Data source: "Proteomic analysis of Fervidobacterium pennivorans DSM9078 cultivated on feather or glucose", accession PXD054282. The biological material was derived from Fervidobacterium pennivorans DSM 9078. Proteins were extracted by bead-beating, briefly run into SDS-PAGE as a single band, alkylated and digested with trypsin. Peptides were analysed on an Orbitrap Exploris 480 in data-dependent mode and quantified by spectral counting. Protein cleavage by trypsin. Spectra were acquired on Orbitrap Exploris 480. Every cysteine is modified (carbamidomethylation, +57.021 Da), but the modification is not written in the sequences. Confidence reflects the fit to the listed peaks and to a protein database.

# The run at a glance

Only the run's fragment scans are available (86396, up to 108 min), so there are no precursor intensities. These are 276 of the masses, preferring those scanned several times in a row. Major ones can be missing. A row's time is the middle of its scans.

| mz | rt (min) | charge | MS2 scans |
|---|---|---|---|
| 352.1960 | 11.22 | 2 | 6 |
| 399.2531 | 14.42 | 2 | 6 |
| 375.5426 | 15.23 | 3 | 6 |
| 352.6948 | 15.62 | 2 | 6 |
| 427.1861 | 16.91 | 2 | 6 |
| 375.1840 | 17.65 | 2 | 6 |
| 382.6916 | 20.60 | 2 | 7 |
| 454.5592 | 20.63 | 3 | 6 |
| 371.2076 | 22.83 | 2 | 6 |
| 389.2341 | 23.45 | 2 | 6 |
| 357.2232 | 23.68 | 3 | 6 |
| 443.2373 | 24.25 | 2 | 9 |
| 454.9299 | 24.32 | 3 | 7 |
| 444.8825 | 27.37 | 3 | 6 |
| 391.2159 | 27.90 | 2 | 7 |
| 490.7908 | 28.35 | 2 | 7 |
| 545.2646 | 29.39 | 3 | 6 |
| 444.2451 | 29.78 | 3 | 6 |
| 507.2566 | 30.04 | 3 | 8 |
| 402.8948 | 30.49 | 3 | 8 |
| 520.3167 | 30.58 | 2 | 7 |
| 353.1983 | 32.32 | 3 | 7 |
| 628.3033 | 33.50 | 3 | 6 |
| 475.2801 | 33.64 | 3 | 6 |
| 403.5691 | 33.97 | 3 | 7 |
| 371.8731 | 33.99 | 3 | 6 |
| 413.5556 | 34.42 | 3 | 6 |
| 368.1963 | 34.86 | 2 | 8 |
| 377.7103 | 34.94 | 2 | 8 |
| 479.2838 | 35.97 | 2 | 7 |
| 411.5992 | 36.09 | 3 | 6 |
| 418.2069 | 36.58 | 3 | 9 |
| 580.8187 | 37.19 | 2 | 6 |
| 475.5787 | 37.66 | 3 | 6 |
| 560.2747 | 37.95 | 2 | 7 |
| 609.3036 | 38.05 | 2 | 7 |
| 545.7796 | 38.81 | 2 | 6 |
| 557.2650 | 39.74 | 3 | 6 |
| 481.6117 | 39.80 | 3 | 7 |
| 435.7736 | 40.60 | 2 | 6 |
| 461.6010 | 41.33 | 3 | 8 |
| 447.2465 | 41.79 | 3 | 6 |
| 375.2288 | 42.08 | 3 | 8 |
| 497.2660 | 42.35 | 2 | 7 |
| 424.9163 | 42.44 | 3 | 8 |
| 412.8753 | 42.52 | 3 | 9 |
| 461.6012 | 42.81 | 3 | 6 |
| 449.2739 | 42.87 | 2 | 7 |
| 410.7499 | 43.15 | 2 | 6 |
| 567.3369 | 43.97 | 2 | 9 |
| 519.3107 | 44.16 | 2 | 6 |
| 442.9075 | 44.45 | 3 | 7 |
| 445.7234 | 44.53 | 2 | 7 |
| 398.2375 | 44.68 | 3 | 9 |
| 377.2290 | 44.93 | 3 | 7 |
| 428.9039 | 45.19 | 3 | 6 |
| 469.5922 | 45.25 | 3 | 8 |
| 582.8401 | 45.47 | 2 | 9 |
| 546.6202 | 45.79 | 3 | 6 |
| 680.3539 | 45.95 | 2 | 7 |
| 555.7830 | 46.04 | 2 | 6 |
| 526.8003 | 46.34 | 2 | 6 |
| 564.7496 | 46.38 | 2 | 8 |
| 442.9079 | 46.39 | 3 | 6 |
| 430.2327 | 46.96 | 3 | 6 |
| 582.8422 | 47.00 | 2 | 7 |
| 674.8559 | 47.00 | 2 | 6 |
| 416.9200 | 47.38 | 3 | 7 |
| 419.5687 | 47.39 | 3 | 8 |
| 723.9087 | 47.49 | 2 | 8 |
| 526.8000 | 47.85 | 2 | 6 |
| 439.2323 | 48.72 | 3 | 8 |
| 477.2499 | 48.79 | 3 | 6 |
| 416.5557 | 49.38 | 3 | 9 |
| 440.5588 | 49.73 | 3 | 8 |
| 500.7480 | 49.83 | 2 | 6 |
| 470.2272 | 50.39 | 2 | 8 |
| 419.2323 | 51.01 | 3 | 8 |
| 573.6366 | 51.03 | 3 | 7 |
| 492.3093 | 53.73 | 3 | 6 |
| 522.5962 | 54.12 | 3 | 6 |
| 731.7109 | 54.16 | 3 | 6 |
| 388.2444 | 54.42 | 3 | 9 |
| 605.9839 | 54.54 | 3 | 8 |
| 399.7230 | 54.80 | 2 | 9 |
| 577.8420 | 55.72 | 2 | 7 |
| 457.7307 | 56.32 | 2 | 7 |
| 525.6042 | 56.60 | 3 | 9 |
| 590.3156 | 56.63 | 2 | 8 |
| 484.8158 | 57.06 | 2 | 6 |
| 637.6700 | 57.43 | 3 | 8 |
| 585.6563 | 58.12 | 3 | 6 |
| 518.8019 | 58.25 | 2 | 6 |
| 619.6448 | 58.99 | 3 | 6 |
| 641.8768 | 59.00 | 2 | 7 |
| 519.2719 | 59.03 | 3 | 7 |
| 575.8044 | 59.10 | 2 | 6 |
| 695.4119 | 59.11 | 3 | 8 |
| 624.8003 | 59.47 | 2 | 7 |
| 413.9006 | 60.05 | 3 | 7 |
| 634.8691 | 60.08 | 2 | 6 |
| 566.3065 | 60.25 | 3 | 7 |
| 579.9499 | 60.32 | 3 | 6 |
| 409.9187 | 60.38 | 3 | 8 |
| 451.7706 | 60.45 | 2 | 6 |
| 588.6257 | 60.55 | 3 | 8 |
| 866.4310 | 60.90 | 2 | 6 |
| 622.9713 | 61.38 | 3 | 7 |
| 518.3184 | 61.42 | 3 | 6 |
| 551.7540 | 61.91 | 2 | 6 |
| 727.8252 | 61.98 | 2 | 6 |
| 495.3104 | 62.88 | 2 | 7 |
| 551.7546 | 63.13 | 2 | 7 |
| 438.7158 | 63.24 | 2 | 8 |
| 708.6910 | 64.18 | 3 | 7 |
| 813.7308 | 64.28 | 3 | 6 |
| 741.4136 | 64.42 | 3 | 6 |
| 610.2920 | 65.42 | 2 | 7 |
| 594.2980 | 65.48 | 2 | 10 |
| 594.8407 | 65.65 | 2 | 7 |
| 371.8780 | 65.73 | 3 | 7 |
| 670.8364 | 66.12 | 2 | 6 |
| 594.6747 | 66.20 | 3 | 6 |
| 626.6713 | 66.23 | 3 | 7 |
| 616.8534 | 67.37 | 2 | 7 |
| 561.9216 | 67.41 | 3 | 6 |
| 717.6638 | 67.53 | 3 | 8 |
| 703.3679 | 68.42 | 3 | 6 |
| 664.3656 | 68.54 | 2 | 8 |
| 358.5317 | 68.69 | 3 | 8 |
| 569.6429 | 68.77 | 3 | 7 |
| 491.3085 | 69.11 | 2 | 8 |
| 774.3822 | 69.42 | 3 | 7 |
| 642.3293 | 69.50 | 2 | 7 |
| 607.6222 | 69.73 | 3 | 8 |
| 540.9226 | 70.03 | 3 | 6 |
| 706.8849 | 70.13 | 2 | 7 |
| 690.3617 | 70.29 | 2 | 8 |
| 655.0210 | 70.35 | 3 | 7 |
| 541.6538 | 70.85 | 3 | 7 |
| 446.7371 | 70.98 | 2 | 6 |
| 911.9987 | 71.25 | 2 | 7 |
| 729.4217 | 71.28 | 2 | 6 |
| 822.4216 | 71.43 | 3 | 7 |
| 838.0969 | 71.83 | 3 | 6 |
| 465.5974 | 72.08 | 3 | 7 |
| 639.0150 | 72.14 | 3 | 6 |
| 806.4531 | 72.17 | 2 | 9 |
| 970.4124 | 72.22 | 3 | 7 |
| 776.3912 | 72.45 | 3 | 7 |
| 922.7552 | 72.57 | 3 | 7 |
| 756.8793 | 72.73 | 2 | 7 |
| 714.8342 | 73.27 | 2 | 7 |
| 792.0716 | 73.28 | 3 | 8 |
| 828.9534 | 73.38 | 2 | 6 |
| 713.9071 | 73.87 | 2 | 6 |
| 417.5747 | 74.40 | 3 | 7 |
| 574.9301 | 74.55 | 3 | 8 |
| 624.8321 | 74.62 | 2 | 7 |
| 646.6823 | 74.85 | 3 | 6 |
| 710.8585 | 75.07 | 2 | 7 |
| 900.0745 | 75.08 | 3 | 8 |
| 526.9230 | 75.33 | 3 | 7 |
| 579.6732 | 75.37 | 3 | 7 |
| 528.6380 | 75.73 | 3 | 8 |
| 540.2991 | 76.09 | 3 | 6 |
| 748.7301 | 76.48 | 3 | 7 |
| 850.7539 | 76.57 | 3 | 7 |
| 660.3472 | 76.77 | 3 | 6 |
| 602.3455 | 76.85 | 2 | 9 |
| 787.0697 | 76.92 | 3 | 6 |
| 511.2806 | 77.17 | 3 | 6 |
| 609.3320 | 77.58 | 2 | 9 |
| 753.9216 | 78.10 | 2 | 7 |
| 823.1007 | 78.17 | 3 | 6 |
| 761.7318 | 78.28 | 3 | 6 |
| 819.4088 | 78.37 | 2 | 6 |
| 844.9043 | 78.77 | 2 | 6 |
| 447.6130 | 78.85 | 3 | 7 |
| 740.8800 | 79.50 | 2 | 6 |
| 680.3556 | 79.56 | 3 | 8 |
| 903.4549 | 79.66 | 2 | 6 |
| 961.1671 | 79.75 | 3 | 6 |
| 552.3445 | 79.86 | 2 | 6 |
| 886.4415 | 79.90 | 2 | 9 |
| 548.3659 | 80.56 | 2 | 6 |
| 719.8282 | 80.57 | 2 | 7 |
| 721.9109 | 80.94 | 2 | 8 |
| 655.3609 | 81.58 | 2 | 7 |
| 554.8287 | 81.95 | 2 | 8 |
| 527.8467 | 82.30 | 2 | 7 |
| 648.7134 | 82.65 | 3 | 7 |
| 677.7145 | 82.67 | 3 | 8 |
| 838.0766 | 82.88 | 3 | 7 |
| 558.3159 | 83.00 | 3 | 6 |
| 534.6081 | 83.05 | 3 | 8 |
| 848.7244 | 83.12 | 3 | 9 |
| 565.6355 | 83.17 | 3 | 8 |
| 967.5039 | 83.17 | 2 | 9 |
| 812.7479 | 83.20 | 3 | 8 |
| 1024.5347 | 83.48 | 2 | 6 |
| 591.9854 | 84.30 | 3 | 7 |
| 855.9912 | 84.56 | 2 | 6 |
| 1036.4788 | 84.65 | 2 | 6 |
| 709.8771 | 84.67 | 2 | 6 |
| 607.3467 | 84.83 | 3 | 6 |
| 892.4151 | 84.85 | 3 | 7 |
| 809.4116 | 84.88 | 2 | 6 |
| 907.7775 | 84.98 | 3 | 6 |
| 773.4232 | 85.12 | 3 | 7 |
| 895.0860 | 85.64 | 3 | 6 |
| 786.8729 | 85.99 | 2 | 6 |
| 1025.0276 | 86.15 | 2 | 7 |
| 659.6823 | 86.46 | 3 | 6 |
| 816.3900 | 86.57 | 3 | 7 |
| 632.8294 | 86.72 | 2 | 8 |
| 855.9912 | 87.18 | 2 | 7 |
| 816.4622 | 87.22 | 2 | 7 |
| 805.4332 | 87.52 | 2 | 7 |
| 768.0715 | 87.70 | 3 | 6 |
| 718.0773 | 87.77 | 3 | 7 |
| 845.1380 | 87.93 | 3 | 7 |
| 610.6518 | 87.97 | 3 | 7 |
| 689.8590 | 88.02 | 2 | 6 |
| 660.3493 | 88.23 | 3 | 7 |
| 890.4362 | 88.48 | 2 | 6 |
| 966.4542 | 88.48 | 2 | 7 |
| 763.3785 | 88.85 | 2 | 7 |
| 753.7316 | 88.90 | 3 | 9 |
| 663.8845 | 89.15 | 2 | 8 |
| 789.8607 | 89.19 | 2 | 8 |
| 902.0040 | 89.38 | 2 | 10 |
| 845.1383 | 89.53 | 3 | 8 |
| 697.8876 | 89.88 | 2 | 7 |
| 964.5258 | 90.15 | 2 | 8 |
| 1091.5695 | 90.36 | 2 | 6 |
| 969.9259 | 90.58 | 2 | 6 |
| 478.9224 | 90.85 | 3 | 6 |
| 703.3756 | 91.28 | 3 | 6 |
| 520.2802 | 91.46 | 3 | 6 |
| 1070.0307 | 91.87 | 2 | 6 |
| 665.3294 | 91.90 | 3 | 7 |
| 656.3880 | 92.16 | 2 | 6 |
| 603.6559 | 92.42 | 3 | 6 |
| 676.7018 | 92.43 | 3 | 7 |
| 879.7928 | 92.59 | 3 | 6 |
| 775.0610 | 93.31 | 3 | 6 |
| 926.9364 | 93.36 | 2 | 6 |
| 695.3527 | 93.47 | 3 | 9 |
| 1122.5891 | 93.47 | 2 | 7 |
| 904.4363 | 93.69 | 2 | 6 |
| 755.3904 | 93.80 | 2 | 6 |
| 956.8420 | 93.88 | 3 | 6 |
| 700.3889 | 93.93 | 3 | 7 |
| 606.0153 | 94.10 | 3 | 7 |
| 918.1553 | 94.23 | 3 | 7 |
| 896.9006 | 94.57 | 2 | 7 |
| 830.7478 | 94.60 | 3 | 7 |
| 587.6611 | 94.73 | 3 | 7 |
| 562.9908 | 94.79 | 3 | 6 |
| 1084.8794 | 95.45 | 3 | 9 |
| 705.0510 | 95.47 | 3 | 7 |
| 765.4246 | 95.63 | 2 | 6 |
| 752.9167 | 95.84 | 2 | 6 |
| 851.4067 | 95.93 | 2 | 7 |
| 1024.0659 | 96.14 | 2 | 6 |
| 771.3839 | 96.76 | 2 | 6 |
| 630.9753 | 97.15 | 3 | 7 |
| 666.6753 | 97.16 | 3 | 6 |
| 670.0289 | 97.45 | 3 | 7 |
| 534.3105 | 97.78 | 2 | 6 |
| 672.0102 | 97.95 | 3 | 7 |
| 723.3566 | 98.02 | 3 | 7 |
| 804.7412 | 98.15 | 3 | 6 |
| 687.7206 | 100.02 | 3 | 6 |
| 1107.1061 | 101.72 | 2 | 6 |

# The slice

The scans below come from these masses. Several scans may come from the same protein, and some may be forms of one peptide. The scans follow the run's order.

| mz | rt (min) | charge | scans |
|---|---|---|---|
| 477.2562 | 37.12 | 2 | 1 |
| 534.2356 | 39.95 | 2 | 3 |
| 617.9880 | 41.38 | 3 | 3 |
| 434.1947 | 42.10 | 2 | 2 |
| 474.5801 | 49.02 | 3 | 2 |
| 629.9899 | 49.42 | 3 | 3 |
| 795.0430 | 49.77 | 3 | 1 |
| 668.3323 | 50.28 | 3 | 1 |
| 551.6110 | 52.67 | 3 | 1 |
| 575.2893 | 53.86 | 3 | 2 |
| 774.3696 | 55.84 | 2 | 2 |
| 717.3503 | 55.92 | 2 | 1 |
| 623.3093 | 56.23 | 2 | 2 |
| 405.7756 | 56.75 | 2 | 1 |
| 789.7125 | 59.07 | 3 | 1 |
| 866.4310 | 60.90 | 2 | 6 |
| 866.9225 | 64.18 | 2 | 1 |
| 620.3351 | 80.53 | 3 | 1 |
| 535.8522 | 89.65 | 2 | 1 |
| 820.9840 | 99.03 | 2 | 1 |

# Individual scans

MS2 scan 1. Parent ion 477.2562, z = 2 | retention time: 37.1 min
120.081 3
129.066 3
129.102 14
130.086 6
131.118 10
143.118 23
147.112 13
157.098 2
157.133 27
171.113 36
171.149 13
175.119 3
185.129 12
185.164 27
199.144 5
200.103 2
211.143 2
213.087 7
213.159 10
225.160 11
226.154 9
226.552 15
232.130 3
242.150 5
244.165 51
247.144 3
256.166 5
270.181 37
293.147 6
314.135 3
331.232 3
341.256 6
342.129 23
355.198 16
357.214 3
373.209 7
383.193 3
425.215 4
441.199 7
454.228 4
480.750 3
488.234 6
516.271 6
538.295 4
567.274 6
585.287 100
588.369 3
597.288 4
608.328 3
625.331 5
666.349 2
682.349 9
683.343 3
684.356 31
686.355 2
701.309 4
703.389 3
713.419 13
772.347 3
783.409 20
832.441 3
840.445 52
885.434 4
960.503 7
Best match: GLTGSLYSR
Confidence: 85%
Other candidates: -
From: L-glutamate gamma-semialdehyde dehydrogenase (Ferpe_1995, H9UEV0)
Marked peaks: 143.118 a2 | 171.113 b2 | 175.119 y1 | 244.165 a3 | 383.193 y7-H2O²⁺ | 425.215 y3 | 538.295 y4 | 625.331 y5 | 682.349 y6 | 783.409 y7

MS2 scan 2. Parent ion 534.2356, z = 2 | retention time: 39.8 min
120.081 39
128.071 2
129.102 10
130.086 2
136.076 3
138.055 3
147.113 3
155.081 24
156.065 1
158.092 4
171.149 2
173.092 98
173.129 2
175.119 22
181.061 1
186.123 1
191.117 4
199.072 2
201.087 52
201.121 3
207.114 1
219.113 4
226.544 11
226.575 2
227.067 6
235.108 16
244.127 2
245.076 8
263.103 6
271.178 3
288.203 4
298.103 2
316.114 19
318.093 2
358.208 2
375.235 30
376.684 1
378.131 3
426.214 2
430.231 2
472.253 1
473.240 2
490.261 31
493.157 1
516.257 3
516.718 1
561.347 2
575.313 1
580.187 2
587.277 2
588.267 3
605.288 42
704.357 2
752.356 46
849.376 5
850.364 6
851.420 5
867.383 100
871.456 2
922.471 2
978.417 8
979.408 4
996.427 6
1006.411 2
Best match: AEDFDDSLR
Confidence: 99%
Other candidates: -
From: L-glutamate gamma-semialdehyde dehydrogenase (Ferpe_1995, H9UEV0)
Marked peaks: 120.081 immonium F | 158.092 y1-NH3 | 173.092 a2 | 175.119 y1 | 201.087 b2 | 227.067 internal-ED-H2O | 235.108 internal-DF-CO | 245.076 internal-ED | 263.103 internal-DF | 271.178 y2-NH3 | 288.203 y2 | 298.103 b3-H2O | 316.114 b3 | 318.093 internal-DDS | 358.208 y3-NH3 | 375.235 y3 | 376.684 y6²⁺ | 378.131 internal-DFD | 472.253 y4-H2O | 490.261 y4 | 493.157 internal-DFDD | 587.277 y5-H2O | 588.267 y5-NH3 | 605.288 y5 | 752.356 y6 | 849.376 y7-H2O | 850.364 y7-NH3 | 867.383 y7 | 978.417 y8-H2O | 979.408 y8-NH3 | 996.427 y8

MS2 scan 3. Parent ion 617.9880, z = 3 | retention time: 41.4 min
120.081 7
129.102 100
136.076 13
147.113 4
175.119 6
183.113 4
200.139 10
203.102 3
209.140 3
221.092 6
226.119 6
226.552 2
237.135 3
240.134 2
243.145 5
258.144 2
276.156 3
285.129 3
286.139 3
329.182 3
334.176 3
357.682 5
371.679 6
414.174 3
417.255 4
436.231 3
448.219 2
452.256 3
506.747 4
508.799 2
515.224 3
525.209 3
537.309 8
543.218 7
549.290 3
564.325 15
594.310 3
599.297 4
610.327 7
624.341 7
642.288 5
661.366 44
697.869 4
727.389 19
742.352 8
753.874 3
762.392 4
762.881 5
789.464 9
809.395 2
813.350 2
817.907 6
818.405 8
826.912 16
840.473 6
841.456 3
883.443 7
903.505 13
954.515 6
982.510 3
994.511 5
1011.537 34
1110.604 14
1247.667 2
Best match: AKEEFHVGNLYFNRK
Confidence: 99%
Other candidates: -
From: L-glutamate gamma-semialdehyde dehydrogenase (Ferpe_1995, H9UEV0)
Marked peaks: 120.081 immonium F | 129.102 y1-H2O | 136.076 immonium Y | 147.113 y1 | 183.113 b2-NH3 | 200.139 b2 | 209.140 internal-HV-CO | 237.135 internal-HV | 240.134 internal-KE-H2O | 258.144 internal-KE | 329.182 b3 | 371.679 b6²⁺ | 414.174 internal-EFH | 417.255 y3 | 448.219 internal-GNLY | 506.747 b9²⁺ | 543.218 internal-EEFH | 564.325 y4 | 594.310 y14³⁺ | 624.341 y10²⁺ | 697.869 y11²⁺ | 727.389 y5 | 742.352 b6 | 753.874 y12-NH3²⁺ | 762.392 y12²⁺ | 817.907 y13-H2O²⁺ | 818.405 y13-NH3²⁺ | 826.912 y13²⁺ | 840.473 y6 | 954.515 y7 | 994.511 y8-NH3 | 1011.537 y8 | 1110.604 y9 | 1247.667 y10

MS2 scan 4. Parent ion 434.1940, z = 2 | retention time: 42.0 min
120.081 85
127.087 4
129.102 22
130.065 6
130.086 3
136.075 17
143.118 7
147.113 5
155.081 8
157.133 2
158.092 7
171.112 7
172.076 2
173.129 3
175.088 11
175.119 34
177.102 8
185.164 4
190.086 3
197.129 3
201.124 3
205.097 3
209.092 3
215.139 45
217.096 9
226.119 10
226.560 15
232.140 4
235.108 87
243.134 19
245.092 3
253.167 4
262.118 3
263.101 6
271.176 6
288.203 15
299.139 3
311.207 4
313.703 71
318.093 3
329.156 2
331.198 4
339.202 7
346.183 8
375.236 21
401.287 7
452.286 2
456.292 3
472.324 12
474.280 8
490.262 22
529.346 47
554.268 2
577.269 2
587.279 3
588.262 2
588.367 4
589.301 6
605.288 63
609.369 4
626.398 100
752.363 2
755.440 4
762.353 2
Against scan 2, the neutral mass is about 200.08 Da lighter. Recurring here: that scan's y1, y2, y3, y4, y5 and y6.
Best match: DFDDSLR
Confidence: 99%
Other candidates: -
From: L-glutamate gamma-semialdehyde dehydrogenase (Ferpe_1995, H9UEV0)
Marked peaks: 120.081 immonium F | 158.092 y1-NH3 | 175.119 y1 | 235.108 a2 | 245.092 b2-H2O | 263.101 b2 | 271.176 y2-NH3 | 288.203 y2 | 318.093 internal-DDS | 375.236 y3 | 490.262 y4 | 587.279 y5-H2O | 588.262 y5-NH3 | 605.288 y5 | 752.363 y6

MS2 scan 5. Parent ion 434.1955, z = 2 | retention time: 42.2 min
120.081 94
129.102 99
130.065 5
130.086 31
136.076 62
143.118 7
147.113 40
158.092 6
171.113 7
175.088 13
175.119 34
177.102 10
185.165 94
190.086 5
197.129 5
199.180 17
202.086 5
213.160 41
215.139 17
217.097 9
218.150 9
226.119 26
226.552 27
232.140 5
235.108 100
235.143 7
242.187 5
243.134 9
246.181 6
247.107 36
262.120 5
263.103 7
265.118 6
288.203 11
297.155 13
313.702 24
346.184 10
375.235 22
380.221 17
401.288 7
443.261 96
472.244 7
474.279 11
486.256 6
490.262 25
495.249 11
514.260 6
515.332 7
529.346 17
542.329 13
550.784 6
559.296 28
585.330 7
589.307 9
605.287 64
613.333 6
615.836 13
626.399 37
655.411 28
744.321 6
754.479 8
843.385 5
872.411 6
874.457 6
Same precursor as scan 4 and at about the same time. Recurring here: scan 4's b2, y1, y2, y3, y4 and y5.
Best match: DFDDSLR
Confidence: 98%
Other candidates: -
From: L-glutamate gamma-semialdehyde dehydrogenase (Ferpe_1995, H9UEV0)
Marked peaks: 120.081 immonium F | 158.092 y1-NH3 | 175.119 y1 | 235.108 a2 | 263.103 b2 | 288.203 y2 | 375.235 y3 | 490.262 y4 | 605.287 y5

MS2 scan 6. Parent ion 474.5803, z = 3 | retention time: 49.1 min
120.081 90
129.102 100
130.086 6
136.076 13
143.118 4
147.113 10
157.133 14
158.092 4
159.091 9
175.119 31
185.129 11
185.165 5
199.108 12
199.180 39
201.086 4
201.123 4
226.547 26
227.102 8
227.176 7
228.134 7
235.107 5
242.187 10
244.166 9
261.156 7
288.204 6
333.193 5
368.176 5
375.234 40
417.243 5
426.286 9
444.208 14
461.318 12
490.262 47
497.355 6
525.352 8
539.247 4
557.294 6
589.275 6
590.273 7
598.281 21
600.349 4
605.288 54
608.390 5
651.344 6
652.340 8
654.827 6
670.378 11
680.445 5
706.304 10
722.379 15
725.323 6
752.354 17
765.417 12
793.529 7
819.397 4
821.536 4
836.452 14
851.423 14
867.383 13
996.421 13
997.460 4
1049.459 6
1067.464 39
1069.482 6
Against scan 2, this peptide measures about 354.26 Da heavier. Recurring here: that scan's y1, y2, y3, y4, y5, y6, y7 and y8. Shifted by that mass: scan 2's b3 to 670.378 (b6 here).
Best match: IIKAEDFDDSLR
Confidence: 99%
Other candidates: -
From: L-glutamate gamma-semialdehyde dehydrogenase (Ferpe_1995, H9UEV0)
Marked peaks: 120.081 immonium F | 158.092 y1-NH3 | 175.119 y1 | 199.180 a2 | 201.086 internal-AE | 201.123 internal-SL | 227.176 b2 | 242.187 internal-IK | 288.204 y2 | 375.234 y3 | 444.208 internal-KAED | 490.262 y4 | 589.275 y10-H2O²⁺ | 598.281 y10²⁺ | 605.288 y5 | 654.827 y11²⁺ | 670.378 b6 | 752.354 y6 | 867.383 y7 | 996.421 y8 | 1049.459 y9-H2O | 1067.464 y9

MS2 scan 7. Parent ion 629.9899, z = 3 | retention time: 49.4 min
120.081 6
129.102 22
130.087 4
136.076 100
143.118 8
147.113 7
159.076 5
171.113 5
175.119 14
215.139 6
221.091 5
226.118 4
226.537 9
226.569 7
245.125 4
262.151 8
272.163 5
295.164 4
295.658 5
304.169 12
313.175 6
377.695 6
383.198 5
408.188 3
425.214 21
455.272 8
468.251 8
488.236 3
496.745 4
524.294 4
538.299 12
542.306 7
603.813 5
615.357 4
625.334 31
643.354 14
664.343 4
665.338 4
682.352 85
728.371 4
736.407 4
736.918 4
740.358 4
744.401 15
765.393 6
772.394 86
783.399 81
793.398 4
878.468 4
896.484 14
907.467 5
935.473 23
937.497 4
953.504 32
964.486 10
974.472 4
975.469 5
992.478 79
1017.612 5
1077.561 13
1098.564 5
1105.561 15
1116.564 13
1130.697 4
Against scan 1, the neutral mass is about 934.45 Da heavier. The peaks in common include scan 1's y1, y3, y4, y5, y6 and y7. Shifted by that mass: that scan's b2 to 1105.561 (b10 here).
Best match: RIANSTEYGLTGSLYSR
Confidence: 99%
Other candidates: -
From: L-glutamate gamma-semialdehyde dehydrogenase (Ferpe_1995, H9UEV0)
Marked peaks: 136.076 immonium Y | 143.118 internal-GL-CO | 159.076 internal-TG | 171.113 internal-GL | 175.119 y1 | 215.139 internal-LT | 221.091 internal-YG | 245.125 y2-NH3 | 262.151 y2 | 272.163 internal-GLT | 377.695 b7-H2O²⁺ | 383.198 y7-H2O²⁺ | 408.188 y3-NH3 | 425.214 y3 | 455.272 b4 | 468.251 y9-H2O²⁺ | 488.236 b9-NH3²⁺ | 496.745 b9²⁺ | 524.294 b5-H2O | 538.299 y4 | 542.306 b5 | 603.813 b11²⁺ | 615.357 a6 | 625.334 y5 | 643.354 b6 | 664.343 y6-H2O | 682.352 y6 | 744.401 a7 | 765.393 y7-H2O | 772.394 b7 | 783.399 y7 | 878.468 y8-H2O | 896.484 y8 | 953.504 y9 | 964.486 a9 | 974.472 b9-H2O | 975.469 b9-H2O iso1 | 992.478 b9 | 1098.564 y10-H2O | 1105.561 b10 | 1116.564 y10

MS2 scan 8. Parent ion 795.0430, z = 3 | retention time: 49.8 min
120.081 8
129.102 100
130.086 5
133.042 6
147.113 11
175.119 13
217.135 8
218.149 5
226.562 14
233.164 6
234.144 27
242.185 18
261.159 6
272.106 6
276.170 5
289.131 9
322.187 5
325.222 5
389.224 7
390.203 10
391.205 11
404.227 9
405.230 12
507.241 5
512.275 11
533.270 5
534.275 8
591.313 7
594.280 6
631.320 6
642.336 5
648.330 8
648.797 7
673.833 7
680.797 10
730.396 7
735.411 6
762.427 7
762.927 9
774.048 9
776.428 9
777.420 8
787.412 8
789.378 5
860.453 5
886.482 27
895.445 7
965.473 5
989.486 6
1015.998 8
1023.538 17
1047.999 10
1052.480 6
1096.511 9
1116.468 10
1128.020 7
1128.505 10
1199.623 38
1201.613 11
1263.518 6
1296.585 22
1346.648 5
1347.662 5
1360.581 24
Best match: KCTGALVGVHPFGGFNM(ox)SGTDSK
Confidence: 99%
Other candidates: -
From: L-glutamate gamma-semialdehyde dehydrogenase (Ferpe_1995, H9UEV0)
Marked peaks: 120.081 immonium F | 129.102 y1-H2O | 130.086 y1-NH3 | 133.042 immonium C(cam) | 147.113 y1 | 234.144 y2 | 272.106 b2-NH3 | 289.131 b2 | 507.241 y5 | 512.275 b10²⁺ | 594.280 y6 | 631.320 b6 | 648.797 y13-CH4SO²⁺ | 680.797 y13²⁺ | 730.396 b7 | 787.412 b8 | 789.378 precursor-NH3³⁺ | 886.482 b9 | 895.445 b17²⁺ | 1015.998 y21-CH4SO²⁺ | 1023.538 b10 | 1047.999 y21²⁺ | 1116.468 y11 | 1128.020 y22²⁺ | 1263.518 y12 | 1296.585 y13-CH4SO | 1360.581 y13

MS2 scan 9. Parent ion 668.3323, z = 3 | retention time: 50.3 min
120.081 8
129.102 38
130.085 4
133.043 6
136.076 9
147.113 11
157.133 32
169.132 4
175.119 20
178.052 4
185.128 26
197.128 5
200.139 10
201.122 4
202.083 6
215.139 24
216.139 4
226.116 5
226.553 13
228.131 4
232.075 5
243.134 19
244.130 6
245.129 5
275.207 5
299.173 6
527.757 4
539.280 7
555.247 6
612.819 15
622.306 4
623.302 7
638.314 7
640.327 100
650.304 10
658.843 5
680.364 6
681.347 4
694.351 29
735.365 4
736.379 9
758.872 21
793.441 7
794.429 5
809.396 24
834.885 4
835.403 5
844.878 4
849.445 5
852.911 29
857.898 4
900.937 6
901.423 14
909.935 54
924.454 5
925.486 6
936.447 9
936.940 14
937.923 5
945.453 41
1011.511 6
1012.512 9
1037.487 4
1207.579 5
Best match: IANSTEYGLTGSLYSRDR
Confidence: 90%
Other candidates: -
From: L-glutamate gamma-semialdehyde dehydrogenase (Ferpe_1995, H9UEV0)
Marked peaks: 136.076 immonium Y | 157.133 a2 | 175.119 y1 | 185.128 b2 | 197.128 internal-LT-H2O | 201.122 internal-SL | 202.083 internal-NS | 215.139 internal-LT | 299.173 b3 | 612.819 y11²⁺ | 694.351 y12²⁺ | 758.872 y13²⁺ | 809.396 y14²⁺ | 852.911 y15²⁺ | 900.937 y16-H2O²⁺ | 901.423 y16-NH3²⁺ | 909.935 y16²⁺ | 936.447 y8-NH3 | 936.940 y17-NH3²⁺ | 945.453 y17²⁺

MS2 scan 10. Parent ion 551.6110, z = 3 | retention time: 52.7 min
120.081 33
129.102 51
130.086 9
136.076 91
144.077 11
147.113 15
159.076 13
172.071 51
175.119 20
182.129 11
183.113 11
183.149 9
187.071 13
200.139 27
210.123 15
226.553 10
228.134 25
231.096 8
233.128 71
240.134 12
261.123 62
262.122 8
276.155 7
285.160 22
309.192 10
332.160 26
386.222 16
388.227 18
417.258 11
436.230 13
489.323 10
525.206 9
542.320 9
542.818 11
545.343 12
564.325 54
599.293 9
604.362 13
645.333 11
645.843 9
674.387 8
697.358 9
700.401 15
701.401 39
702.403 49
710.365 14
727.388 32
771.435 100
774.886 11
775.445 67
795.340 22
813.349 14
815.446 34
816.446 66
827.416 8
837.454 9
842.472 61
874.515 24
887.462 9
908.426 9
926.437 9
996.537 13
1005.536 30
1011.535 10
Relative to scan 3, the neutral mass is about 199.13 Da lighter. Recurring here: that scan's y1, y3, y4, y5 and y8.
Best match: EEFHVGNLYFNRK
Confidence: 99%
Other candidates: -
From: L-glutamate gamma-semialdehyde dehydrogenase (Ferpe_1995, H9UEV0)
Marked peaks: 120.081 immonium F | 129.102 y1-H2O | 130.086 y1-NH3 | 136.076 immonium Y | 147.113 y1 | 231.096 a2 | 417.258 y3 | 525.206 b4-H2O | 564.325 y4 | 710.365 y5-NH3 | 727.388 y5 | 795.340 b7-H2O | 813.349 b7 | 908.426 b8-H2O | 926.437 b8 | 1011.535 y8

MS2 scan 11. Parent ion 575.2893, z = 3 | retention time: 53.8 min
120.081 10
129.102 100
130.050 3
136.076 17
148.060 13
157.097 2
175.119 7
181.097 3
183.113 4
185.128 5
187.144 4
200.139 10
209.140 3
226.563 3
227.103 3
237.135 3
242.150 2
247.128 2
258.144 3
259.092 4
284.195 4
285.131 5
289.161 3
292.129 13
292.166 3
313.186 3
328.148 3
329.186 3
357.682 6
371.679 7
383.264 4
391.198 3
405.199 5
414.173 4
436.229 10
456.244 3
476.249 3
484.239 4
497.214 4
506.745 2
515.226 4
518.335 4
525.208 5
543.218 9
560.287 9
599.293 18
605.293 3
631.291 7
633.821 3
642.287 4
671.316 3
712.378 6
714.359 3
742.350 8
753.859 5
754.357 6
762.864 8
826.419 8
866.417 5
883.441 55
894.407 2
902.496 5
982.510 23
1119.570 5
Against scan 3, this peptide measures about 128.10 Da lighter. The peaks in common include that scan's b2, b3, b6, b6²⁺ and b9²⁺. Moved by the same mass: scan 3's y3 to 289.161 (y2 here), y4 to 436.229 (y3 here), y5 to 599.293 (y4 here), y6 to 712.378 (y5 here), y7 to 826.419 (y6 here).
Best match: AKEEFHVGNLYFNR
Confidence: 99%
Other candidates: -
From: L-glutamate gamma-semialdehyde dehydrogenase (Ferpe_1995, H9UEV0)
Marked peaks: 120.081 immonium F | 129.102 internal-VG-CO | 136.076 immonium Y | 157.097 internal-VG | 175.119 y1 | 183.113 b2-NH3 | 200.139 b2 | 209.140 internal-HV-CO | 237.135 internal-HV | 258.144 internal-KE | 259.092 internal-EE | 289.161 y2 | 329.186 b3 | 371.679 b6²⁺ | 391.198 internal-NLY | 405.199 y6-NH3²⁺ | 436.229 y3 | 506.745 b9²⁺ | 543.218 internal-EEFH | 560.287 y9²⁺ | 599.293 y4 | 605.293 b5 | 633.821 y10²⁺ | 712.378 y5 | 714.359 a6 | 742.350 b6 | 753.859 y12-H2O²⁺ | 754.357 y12-NH3²⁺ | 762.864 y12²⁺ | 826.419 y6 | 866.417 y7-NH3 | 883.441 y7 | 982.510 y8 | 1119.570 y9

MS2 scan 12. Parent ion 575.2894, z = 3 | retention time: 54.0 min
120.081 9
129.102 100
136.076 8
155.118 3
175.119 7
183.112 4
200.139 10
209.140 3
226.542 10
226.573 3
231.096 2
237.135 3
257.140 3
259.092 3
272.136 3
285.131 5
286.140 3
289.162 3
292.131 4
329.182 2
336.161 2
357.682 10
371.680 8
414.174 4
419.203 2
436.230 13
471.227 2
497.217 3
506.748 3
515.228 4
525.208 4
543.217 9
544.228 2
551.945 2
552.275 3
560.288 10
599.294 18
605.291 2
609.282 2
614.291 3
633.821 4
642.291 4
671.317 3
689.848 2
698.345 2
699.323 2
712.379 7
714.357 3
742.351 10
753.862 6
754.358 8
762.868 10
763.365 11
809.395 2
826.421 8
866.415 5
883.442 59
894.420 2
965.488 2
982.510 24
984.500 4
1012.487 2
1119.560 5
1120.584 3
Same precursor as scan 11 and at about the same time. Recurring here: scan 11's y5, y6, y7, y8, y9, y9²⁺, y10²⁺ and y12²⁺.
Best match: AKEEFHVGNLYFNR
Confidence: 98%
Other candidates: -
From: L-glutamate gamma-semialdehyde dehydrogenase (Ferpe_1995, H9UEV0)
Marked peaks: 120.081 immonium F | 136.076 immonium Y | 175.119 y1 | 183.112 b2-NH3 | 200.139 b2 | 209.140 internal-HV-CO | 231.096 internal-EE-CO | 237.135 internal-HV | 259.092 internal-EE | 272.136 y2-NH3 | 289.162 y2 | 329.182 b3 | 371.680 b6²⁺ | 414.174 internal-EFH | 419.203 y3-NH3 | 436.230 y3 | 506.748 b9²⁺ | 543.217 internal-EEFH | 560.288 y9²⁺ | 599.294 y4 | 605.291 b5 | 633.821 y10²⁺ | 698.345 y11²⁺ | 712.379 y5 | 714.357 a6 | 742.351 b6 | 753.862 y12-H2O²⁺ | 754.358 y12-NH3²⁺ | 762.868 y12²⁺ | 763.365 y12²⁺ iso1 | 809.395 y6-NH3 | 826.421 y6 | 866.415 y7-NH3 | 883.442 y7 | 965.488 y8-NH3 | 982.510 y8 | 1012.487 b9 | 1119.560 y9

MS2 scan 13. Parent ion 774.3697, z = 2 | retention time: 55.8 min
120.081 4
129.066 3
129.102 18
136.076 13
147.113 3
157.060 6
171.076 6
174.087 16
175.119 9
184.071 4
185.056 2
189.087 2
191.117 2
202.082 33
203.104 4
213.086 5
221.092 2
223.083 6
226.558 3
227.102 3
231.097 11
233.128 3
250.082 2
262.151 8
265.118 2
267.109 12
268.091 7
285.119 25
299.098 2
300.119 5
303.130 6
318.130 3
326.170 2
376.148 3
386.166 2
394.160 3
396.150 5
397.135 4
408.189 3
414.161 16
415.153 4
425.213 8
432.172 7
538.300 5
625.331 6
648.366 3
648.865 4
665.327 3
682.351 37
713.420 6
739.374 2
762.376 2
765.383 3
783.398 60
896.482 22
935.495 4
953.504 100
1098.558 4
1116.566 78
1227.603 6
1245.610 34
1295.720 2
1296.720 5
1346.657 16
Compared with scan 7, the neutral mass is about 340.22 Da lighter. Recurring here: scan 7's y3, y4, y5, y6, y7, y8, y9 and y10. Shifted by that mass: that scan's b5 to 202.082 (b2 here), b6 to 303.130 (b3 here), b7 to 432.172 (b4 here).
Best match: NSTEYGLTGSLYSR
Confidence: 99%
Other candidates: -
From: L-glutamate gamma-semialdehyde dehydrogenase (Ferpe_1995, H9UEV0)
Marked peaks: 136.076 immonium Y | 171.076 internal-ST-H2O | 174.087 a2 | 175.119 y1 | 184.071 b2-H2O | 185.056 b2-NH3 | 189.087 internal-ST | 202.082 b2 | 203.104 internal-TE-CO | 213.086 internal-TE-H2O | 221.092 internal-YG | 231.097 internal-TE | 262.151 y2 | 285.119 b3-H2O | 300.119 internal-STE-H2O | 303.130 b3 | 318.130 internal-STE | 376.148 internal-TEY-H2O | 394.160 internal-TEY | 408.189 y3-NH3 | 414.161 b4-H2O | 425.213 y3 | 432.172 b4 | 538.300 y4 | 625.331 y5 | 665.327 y6-NH3 | 682.351 y6 | 765.383 y7-H2O | 783.398 y7 | 896.482 y8 | 935.495 y9-H2O | 953.504 y9 | 1098.558 y10-H2O | 1116.566 y10 | 1227.603 y11-H2O | 1245.610 y11 | 1346.657 y12

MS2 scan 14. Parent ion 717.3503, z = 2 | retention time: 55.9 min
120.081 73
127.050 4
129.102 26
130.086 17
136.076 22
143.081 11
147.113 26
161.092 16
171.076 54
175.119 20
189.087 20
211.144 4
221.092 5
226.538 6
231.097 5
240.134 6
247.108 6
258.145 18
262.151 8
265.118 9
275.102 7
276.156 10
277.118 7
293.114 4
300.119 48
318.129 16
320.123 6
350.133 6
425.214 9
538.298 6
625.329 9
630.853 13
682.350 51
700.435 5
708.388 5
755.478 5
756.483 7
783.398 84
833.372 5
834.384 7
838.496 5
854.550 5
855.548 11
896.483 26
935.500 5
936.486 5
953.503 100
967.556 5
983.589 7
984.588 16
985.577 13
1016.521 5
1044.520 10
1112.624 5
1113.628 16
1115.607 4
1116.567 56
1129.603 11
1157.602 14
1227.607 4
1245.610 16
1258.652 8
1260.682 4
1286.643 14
Against scan 13, this peptide measures about 114.04 Da lighter. The peaks in common include scan 13's y4, y5, y6, y7, y8, y9, y10 and y11. Moved by the same mass: that scan's b3 to 189.087 (b2 here), b4 to 318.129 (b3 here).
Best match: STEYGLTGSLYSR
Confidence: 99%
Other candidates: -
From: L-glutamate gamma-semialdehyde dehydrogenase (Ferpe_1995, H9UEV0)
Marked peaks: 136.076 immonium Y | 161.092 a2 | 171.076 b2-H2O | 175.119 y1 | 189.087 b2 | 221.092 internal-YG | 231.097 internal-TE | 240.134 internal-GSL-H2O | 258.145 internal-GSL | 262.151 y2 | 265.118 internal-EY-CO | 275.102 internal-EY-H2O | 293.114 internal-EY | 300.119 b3-H2O | 318.129 b3 | 350.133 internal-EYG | 425.214 y3 | 538.298 y4 | 625.329 y5 | 682.350 y6 | 783.398 y7 | 896.483 y8 | 935.500 y9-H2O | 953.503 y9 | 1116.567 y10 | 1227.607 y11-H2O | 1245.610 y11

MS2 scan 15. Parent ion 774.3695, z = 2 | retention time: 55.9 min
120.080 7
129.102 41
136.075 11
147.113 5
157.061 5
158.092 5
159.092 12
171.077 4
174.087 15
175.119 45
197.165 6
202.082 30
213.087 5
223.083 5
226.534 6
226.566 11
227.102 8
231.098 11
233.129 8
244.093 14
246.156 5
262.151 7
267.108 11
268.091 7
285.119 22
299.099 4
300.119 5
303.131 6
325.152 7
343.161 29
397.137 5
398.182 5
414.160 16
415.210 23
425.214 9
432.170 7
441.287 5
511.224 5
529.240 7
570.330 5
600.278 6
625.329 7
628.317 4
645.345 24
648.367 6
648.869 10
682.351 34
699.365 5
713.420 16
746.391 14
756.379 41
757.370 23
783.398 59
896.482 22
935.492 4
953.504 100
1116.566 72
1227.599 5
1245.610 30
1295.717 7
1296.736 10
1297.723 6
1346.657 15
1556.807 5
Same precursor as scan 13 and at about the same time. The peaks in common include that scan's y5, y6, y7, y8, y9, y10, y11 and y12.
Best match: NSTEYGLTGSLYSR
Confidence: 99%
Other candidates: -
From: L-glutamate gamma-semialdehyde dehydrogenase (Ferpe_1995, H9UEV0)
Marked peaks: 136.075 immonium Y | 158.092 y1-NH3 | 174.087 a2 | 175.119 y1 | 202.082 b2 | 213.087 internal-TE-H2O | 231.098 internal-TE | 262.151 y2 | 285.119 b3-H2O | 303.131 b3 | 414.160 b4-H2O | 425.214 y3 | 432.170 b4 | 625.329 y5 | 682.351 y6 | 783.398 y7 | 896.482 y8 | 935.492 y9-H2O | 953.504 y9 | 1116.566 y10 | 1227.599 y11-H2O | 1245.610 y11 | 1346.657 y12

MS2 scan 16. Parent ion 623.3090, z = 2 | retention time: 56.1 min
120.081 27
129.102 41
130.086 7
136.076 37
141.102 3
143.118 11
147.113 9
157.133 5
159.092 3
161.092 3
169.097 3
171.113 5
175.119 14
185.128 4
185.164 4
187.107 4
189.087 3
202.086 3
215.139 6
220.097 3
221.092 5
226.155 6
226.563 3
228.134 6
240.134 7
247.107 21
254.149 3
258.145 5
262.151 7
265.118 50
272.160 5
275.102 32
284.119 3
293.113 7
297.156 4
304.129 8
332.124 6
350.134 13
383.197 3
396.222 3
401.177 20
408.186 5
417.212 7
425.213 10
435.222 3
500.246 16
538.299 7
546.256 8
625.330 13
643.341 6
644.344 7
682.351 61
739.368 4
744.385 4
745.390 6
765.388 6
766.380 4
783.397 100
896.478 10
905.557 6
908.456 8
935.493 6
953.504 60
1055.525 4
Compared with scan 14, the neutral mass is about 188.08 Da lighter. The peaks in common include scan 14's y2, y3, y4, y5, y6, y7, y8 and y9.
Best match: EYGLTGSLYSR
Confidence: 99%
Other candidates: -
From: L-glutamate gamma-semialdehyde dehydrogenase (Ferpe_1995, H9UEV0)
Marked peaks: 136.076 immonium Y | 143.118 internal-GL-CO | 171.113 internal-GL | 175.119 y1 | 215.139 internal-LT | 221.092 internal-YG | 240.134 internal-GSL-H2O | 254.149 internal-GLT-H2O | 258.145 internal-GSL | 262.151 y2 | 265.118 a2 | 272.160 internal-GLT | 275.102 b2-H2O | 293.113 b2 | 332.124 b3-H2O | 350.134 b3 | 383.197 y7-H2O²⁺ | 408.186 y3-NH3 | 425.213 y3 | 435.222 internal-YGLT | 538.299 y4 | 546.256 b5-H2O | 625.330 y5 | 682.351 y6 | 765.388 y7-H2O | 783.397 y7 | 896.478 y8 | 935.493 y9-H2O | 953.504 y9

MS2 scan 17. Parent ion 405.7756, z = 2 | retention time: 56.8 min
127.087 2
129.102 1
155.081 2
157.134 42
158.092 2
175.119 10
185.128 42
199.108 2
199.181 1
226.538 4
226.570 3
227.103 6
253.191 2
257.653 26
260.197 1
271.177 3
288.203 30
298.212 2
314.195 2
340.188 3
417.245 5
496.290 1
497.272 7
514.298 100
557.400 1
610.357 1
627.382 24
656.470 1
Best match: GPVLAIIK
Confidence: 60%
Other candidates: -
From: L-glutamate gamma-semialdehyde dehydrogenase (Ferpe_1995, H9UEV0), if the peptide is right
Marked peaks: 127.087 a2 | 129.102 y1-H2O | 155.081 b2 | 260.197 y2 | 557.400 y5 | 656.470 y6

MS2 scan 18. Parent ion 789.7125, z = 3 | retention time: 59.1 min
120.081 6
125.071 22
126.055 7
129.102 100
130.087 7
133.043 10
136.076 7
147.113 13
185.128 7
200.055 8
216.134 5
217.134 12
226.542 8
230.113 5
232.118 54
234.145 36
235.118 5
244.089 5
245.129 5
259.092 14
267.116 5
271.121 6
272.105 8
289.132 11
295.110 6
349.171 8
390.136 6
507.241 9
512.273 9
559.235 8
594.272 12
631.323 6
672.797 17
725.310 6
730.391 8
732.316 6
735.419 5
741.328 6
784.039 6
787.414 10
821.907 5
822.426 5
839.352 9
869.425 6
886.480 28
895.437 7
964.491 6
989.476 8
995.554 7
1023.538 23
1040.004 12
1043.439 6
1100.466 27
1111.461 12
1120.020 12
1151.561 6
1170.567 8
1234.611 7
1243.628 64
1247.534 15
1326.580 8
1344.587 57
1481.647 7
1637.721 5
Against scan 8, this peptide measures about 15.99 Da lighter. The peaks in common include scan 8's b8, b9, b10, b10²⁺, y1, y2, y5 and y6. Moved by the same mass, divided by the ion's charge: that scan's y11 to 1100.466, y12 to 1247.534, y13 to 1344.587, y13²⁺ to 672.797, y21²⁺ to 1040.004.
Best match: KCTGALVGVHPFGGFNMSGTDSK
Confidence: 99%
Other candidates: -
From: L-glutamate gamma-semialdehyde dehydrogenase (Ferpe_1995, H9UEV0)
Marked peaks: 120.081 immonium F | 129.102 y1-H2O | 130.087 y1-NH3 | 133.043 immonium C(cam) | 147.113 y1 | 185.128 internal-AL | 216.134 y2-H2O | 217.134 internal-PF-CO | 230.113 internal-TGA | 234.145 y2 | 235.118 internal-HP | 245.129 internal-PF | 271.121 b2-H2O | 272.105 b2-NH3 | 289.132 b2 | 349.171 y3 | 507.241 y5 | 512.273 b10²⁺ | 594.272 y6 | 631.323 b6 | 672.797 y13²⁺ | 725.310 y7 | 730.391 b7 | 732.316 y14-H2O²⁺ | 741.328 y14²⁺ | 784.039 precursor-NH3³⁺ | 787.414 b8 | 821.907 b16²⁺ | 839.352 y8 | 886.480 b9 | 989.476 y20²⁺ | 1023.538 b10 | 1040.004 y21²⁺ | 1043.439 y10 | 1100.466 y11 | 1120.020 y22²⁺ | 1247.534 y12 | 1326.580 y13-H2O | 1344.587 y13 | 1481.647 y14 | 1637.721 y16

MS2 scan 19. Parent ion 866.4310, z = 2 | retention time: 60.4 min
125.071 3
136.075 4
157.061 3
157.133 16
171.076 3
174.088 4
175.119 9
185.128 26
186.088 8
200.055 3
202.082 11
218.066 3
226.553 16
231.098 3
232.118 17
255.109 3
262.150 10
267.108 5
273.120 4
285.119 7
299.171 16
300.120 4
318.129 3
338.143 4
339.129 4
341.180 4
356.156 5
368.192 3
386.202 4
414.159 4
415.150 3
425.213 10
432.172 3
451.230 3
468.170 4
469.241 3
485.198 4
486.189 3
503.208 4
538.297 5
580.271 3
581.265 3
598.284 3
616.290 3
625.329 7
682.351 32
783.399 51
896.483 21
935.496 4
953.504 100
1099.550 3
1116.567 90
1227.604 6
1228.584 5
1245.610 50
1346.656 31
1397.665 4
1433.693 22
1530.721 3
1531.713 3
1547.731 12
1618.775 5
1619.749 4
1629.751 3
Compared with scan 7, the neutral mass is about 156.10 Da lighter. Shared peaks include that scan's y3, y4, y5, y6, y7, y8, y9 and y10. Moved by the same mass: scan 7's b4 to 299.171 (b3 here), b5 to 386.202 (b4 here), b7 to 616.290 (b6 here).
Best match: IANSTEYGLTGSLYSR
Confidence: 99%
Other candidates: -
From: L-glutamate gamma-semialdehyde dehydrogenase (Ferpe_1995, H9UEV0)
Marked peaks: 136.075 immonium Y | 157.133 a2 | 174.088 internal-NS-CO | 175.119 y1 | 185.128 b2 | 186.088 internal-AN | 202.082 internal-NS | 231.098 internal-TE | 255.109 internal-ANS-H2O | 262.150 y2 | 273.120 internal-ANS | 299.171 b3 | 300.120 internal-STE-H2O | 318.129 internal-STE | 368.192 b4-H2O | 386.202 b4 | 425.213 y3 | 432.172 internal-NSTE | 469.241 b5-H2O | 538.297 y4 | 598.284 b6-H2O | 616.290 b6 | 625.329 y5 | 682.351 y6 | 783.399 y7 | 896.483 y8 | 935.496 y9-H2O | 953.504 y9 | 1099.550 y10-NH3 | 1116.567 y10 | 1227.604 y11-H2O | 1228.584 y11-NH3 | 1245.610 y11 | 1346.656 y12 | 1433.693 y13 | 1547.731 y14 | 1618.775 y15

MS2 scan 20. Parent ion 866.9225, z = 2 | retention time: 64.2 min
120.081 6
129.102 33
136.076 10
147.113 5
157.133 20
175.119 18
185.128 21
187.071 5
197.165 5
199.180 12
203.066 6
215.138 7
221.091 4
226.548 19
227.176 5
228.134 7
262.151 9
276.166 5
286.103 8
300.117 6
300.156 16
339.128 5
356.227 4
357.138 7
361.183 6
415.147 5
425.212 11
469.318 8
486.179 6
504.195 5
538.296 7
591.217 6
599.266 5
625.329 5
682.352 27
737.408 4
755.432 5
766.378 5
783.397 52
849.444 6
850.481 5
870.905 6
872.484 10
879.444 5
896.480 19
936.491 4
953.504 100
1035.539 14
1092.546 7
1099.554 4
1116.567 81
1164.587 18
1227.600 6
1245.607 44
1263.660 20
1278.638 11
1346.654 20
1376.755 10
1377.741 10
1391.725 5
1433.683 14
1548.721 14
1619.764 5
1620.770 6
Relative to scan 19, the neutral mass is about 0.98 Da heavier. The peaks in common include that scan's y6, y7, y8, y9, y10, y11, y12 and y13. Moved by the same mass: that scan's b3 to 300.156, y14 to 1548.721, y15 to 1619.764.
Best match: IAN(deam)STEYGLTGSLYSR
Confidence: 99%
Other candidates: -
From: L-glutamate gamma-semialdehyde dehydrogenase (Ferpe_1995, H9UEV0)
Marked peaks: 136.076 immonium Y | 157.133 a2 | 175.119 y1 | 185.128 b2 | 187.071 internal-AN(deam) | 203.066 internal-N(deam)S | 215.138 internal-LT | 221.091 internal-YG | 262.151 y2 | 300.156 b3 | 425.212 y3 | 538.296 y4 | 599.266 b6-H2O | 625.329 y5 | 682.352 y6 | 766.378 y7-NH3 | 783.397 y7 | 879.444 y8-NH3 | 896.480 y8 | 953.504 y9 | 1116.567 y10 | 1227.600 y11-H2O | 1245.607 y11 | 1346.654 y12 | 1433.683 y13 | 1548.721 y14 | 1619.764 y15 | 1620.770 y15 iso1

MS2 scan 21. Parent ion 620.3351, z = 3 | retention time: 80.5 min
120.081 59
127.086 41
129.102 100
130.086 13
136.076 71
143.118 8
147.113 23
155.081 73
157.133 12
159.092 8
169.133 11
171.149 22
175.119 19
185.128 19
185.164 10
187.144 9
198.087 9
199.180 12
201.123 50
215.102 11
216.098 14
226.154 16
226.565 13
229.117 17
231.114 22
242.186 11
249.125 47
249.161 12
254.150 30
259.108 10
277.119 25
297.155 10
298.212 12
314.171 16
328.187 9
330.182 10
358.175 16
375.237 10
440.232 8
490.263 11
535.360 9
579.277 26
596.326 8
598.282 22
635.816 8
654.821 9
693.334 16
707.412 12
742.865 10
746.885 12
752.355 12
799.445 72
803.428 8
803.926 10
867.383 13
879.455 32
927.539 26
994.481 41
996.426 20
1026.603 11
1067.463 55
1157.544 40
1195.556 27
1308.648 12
Relative to scan 6, this peptide measures about 437.26 Da heavier. Recurring here: that scan's y3, y4, y6, y7, y8, y9, y10²⁺ and y11²⁺.
Best match: GPVLAIIKAEDFDDSLR
Confidence: 99%
Other candidates: -
From: L-glutamate gamma-semialdehyde dehydrogenase (Ferpe_1995, H9UEV0)
Marked peaks: 120.081 immonium F | 127.086 a2 | 155.081 b2 | 175.119 y1 | 226.154 a3 | 254.150 b3 | 298.212 internal-LAI | 375.237 y3 | 490.263 y4 | 598.282 y10²⁺ | 654.821 y11²⁺ | 746.885 y13²⁺ | 752.355 y6 | 803.428 y14²⁺ | 803.926 y14²⁺ iso1 | 867.383 y7 | 996.426 y8 | 1067.463 y9 | 1195.556 y10 | 1308.648 y11

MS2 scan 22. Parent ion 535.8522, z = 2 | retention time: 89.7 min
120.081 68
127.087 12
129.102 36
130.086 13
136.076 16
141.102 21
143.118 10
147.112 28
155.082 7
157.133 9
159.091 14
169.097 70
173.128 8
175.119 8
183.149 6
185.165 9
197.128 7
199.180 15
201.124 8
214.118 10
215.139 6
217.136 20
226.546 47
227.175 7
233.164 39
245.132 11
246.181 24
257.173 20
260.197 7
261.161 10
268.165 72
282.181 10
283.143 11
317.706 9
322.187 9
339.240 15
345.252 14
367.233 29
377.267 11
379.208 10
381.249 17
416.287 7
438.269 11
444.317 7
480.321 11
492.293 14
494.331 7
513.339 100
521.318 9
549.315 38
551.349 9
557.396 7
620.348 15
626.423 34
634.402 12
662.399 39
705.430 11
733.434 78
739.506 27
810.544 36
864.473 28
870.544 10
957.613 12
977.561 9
Best match: IFGPVLAIIK
Confidence: 95%
Other candidates: -
From: L-glutamate gamma-semialdehyde dehydrogenase (Ferpe_1995, H9UEV0)
Marked peaks: 120.081 immonium F | 129.102 y1-H2O | 130.086 y1-NH3 | 147.112 y1 | 233.164 a2 | 260.197 y2 | 261.161 b2 | 377.267 y7²⁺ | 444.317 y4 | 557.396 y5 | 810.544 y8 | 957.613 y9

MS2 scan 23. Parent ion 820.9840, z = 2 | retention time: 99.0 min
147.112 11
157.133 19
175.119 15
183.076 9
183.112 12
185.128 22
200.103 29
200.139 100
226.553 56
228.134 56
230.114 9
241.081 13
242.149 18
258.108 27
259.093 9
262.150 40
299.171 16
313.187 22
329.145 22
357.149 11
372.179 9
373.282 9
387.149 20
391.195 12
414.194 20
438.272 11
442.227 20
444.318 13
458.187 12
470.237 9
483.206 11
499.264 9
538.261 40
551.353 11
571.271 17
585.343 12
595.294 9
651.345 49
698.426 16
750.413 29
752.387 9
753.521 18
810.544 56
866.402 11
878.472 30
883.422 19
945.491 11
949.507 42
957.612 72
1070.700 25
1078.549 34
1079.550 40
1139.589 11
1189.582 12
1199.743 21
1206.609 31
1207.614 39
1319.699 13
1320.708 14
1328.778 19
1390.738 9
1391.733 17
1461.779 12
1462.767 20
Compared with scan 22, this peptide measures about 570.26 Da heavier. Shared peaks include that scan's y1, y4, y8 and y9.
Best match: IAQEEIFGPVLAIIK
Confidence: 99%
Other candidates: -
From: L-glutamate gamma-semialdehyde dehydrogenase (Ferpe_1995, H9UEV0)
Marked peaks: 147.112 y1 | 157.133 a2 | 185.128 b2 | 313.187 b3 | 329.145 internal-AQE | 372.179 internal-EEI | 373.282 y3 | 387.149 internal-QEE | 442.227 b4 | 444.318 y4 | 458.187 internal-AQEE | 571.271 b5 | 753.521 y7 | 810.544 y8 | 957.612 y9 | 1070.700 y10 | 1199.743 y11 | 1328.778 y12

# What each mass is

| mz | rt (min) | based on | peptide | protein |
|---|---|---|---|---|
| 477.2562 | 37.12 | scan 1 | GLTGSLYSR | L-glutamate gamma-semialdehyde dehydrogenase (H9UEV0) |
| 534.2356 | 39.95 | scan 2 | AEDFDDSLR | L-glutamate gamma-semialdehyde dehydrogenase (H9UEV0) |
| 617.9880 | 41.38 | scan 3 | AKEEFHVGNLYFNRK | L-glutamate gamma-semialdehyde dehydrogenase (H9UEV0) |
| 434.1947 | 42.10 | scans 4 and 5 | DFDDSLR | L-glutamate gamma-semialdehyde dehydrogenase (H9UEV0) |
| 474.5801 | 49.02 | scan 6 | IIKAEDFDDSLR | L-glutamate gamma-semialdehyde dehydrogenase (H9UEV0) |
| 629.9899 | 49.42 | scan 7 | RIANSTEYGLTGSLYSR | L-glutamate gamma-semialdehyde dehydrogenase (H9UEV0) |
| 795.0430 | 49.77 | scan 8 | KCTGALVGVHPFGGFNM(ox)SGTDSK | L-glutamate gamma-semialdehyde dehydrogenase (H9UEV0) |
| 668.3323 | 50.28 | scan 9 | IANSTEYGLTGSLYSRDR | L-glutamate gamma-semialdehyde dehydrogenase (H9UEV0) |
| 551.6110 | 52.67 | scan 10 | EEFHVGNLYFNRK | L-glutamate gamma-semialdehyde dehydrogenase (H9UEV0) |
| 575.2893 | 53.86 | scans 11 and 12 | AKEEFHVGNLYFNR | L-glutamate gamma-semialdehyde dehydrogenase (H9UEV0) |
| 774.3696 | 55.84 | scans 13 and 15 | NSTEYGLTGSLYSR | L-glutamate gamma-semialdehyde dehydrogenase (H9UEV0) |
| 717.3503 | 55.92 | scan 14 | STEYGLTGSLYSR | L-glutamate gamma-semialdehyde dehydrogenase (H9UEV0) |
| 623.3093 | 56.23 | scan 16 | EYGLTGSLYSR | L-glutamate gamma-semialdehyde dehydrogenase (H9UEV0) |
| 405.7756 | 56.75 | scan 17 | GPVLAIIK (uncertain) | L-glutamate gamma-semialdehyde dehydrogenase (H9UEV0), if the peptide is right |
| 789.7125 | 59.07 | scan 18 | KCTGALVGVHPFGGFNMSGTDSK | L-glutamate gamma-semialdehyde dehydrogenase (H9UEV0) |
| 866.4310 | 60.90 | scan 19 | IANSTEYGLTGSLYSR | L-glutamate gamma-semialdehyde dehydrogenase (H9UEV0) |
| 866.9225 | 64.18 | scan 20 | IAN(deam)STEYGLTGSLYSR | L-glutamate gamma-semialdehyde dehydrogenase (H9UEV0) |
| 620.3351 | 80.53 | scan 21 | GPVLAIIKAEDFDDSLR | L-glutamate gamma-semialdehyde dehydrogenase (H9UEV0) |
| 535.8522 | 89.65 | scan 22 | IFGPVLAIIK | L-glutamate gamma-semialdehyde dehydrogenase (H9UEV0) |
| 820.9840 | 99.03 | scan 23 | IAQEEIFGPVLAIIK | L-glutamate gamma-semialdehyde dehydrogenase (H9UEV0) |

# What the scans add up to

- Scans 1, 2, 3, 4, 5, 6, 7, 8, 9, 10, 11, 12, 13, 14, 15, 16, 18, 19, 20, 21, 22 and 23: 17 peptides of L-glutamate gamma-semialdehyde dehydrogenase (Ferpe_1995, H9UEV0). These scans cover residues 421-462 and 468-504 of its 524 residues. Scan 17 may belong here too.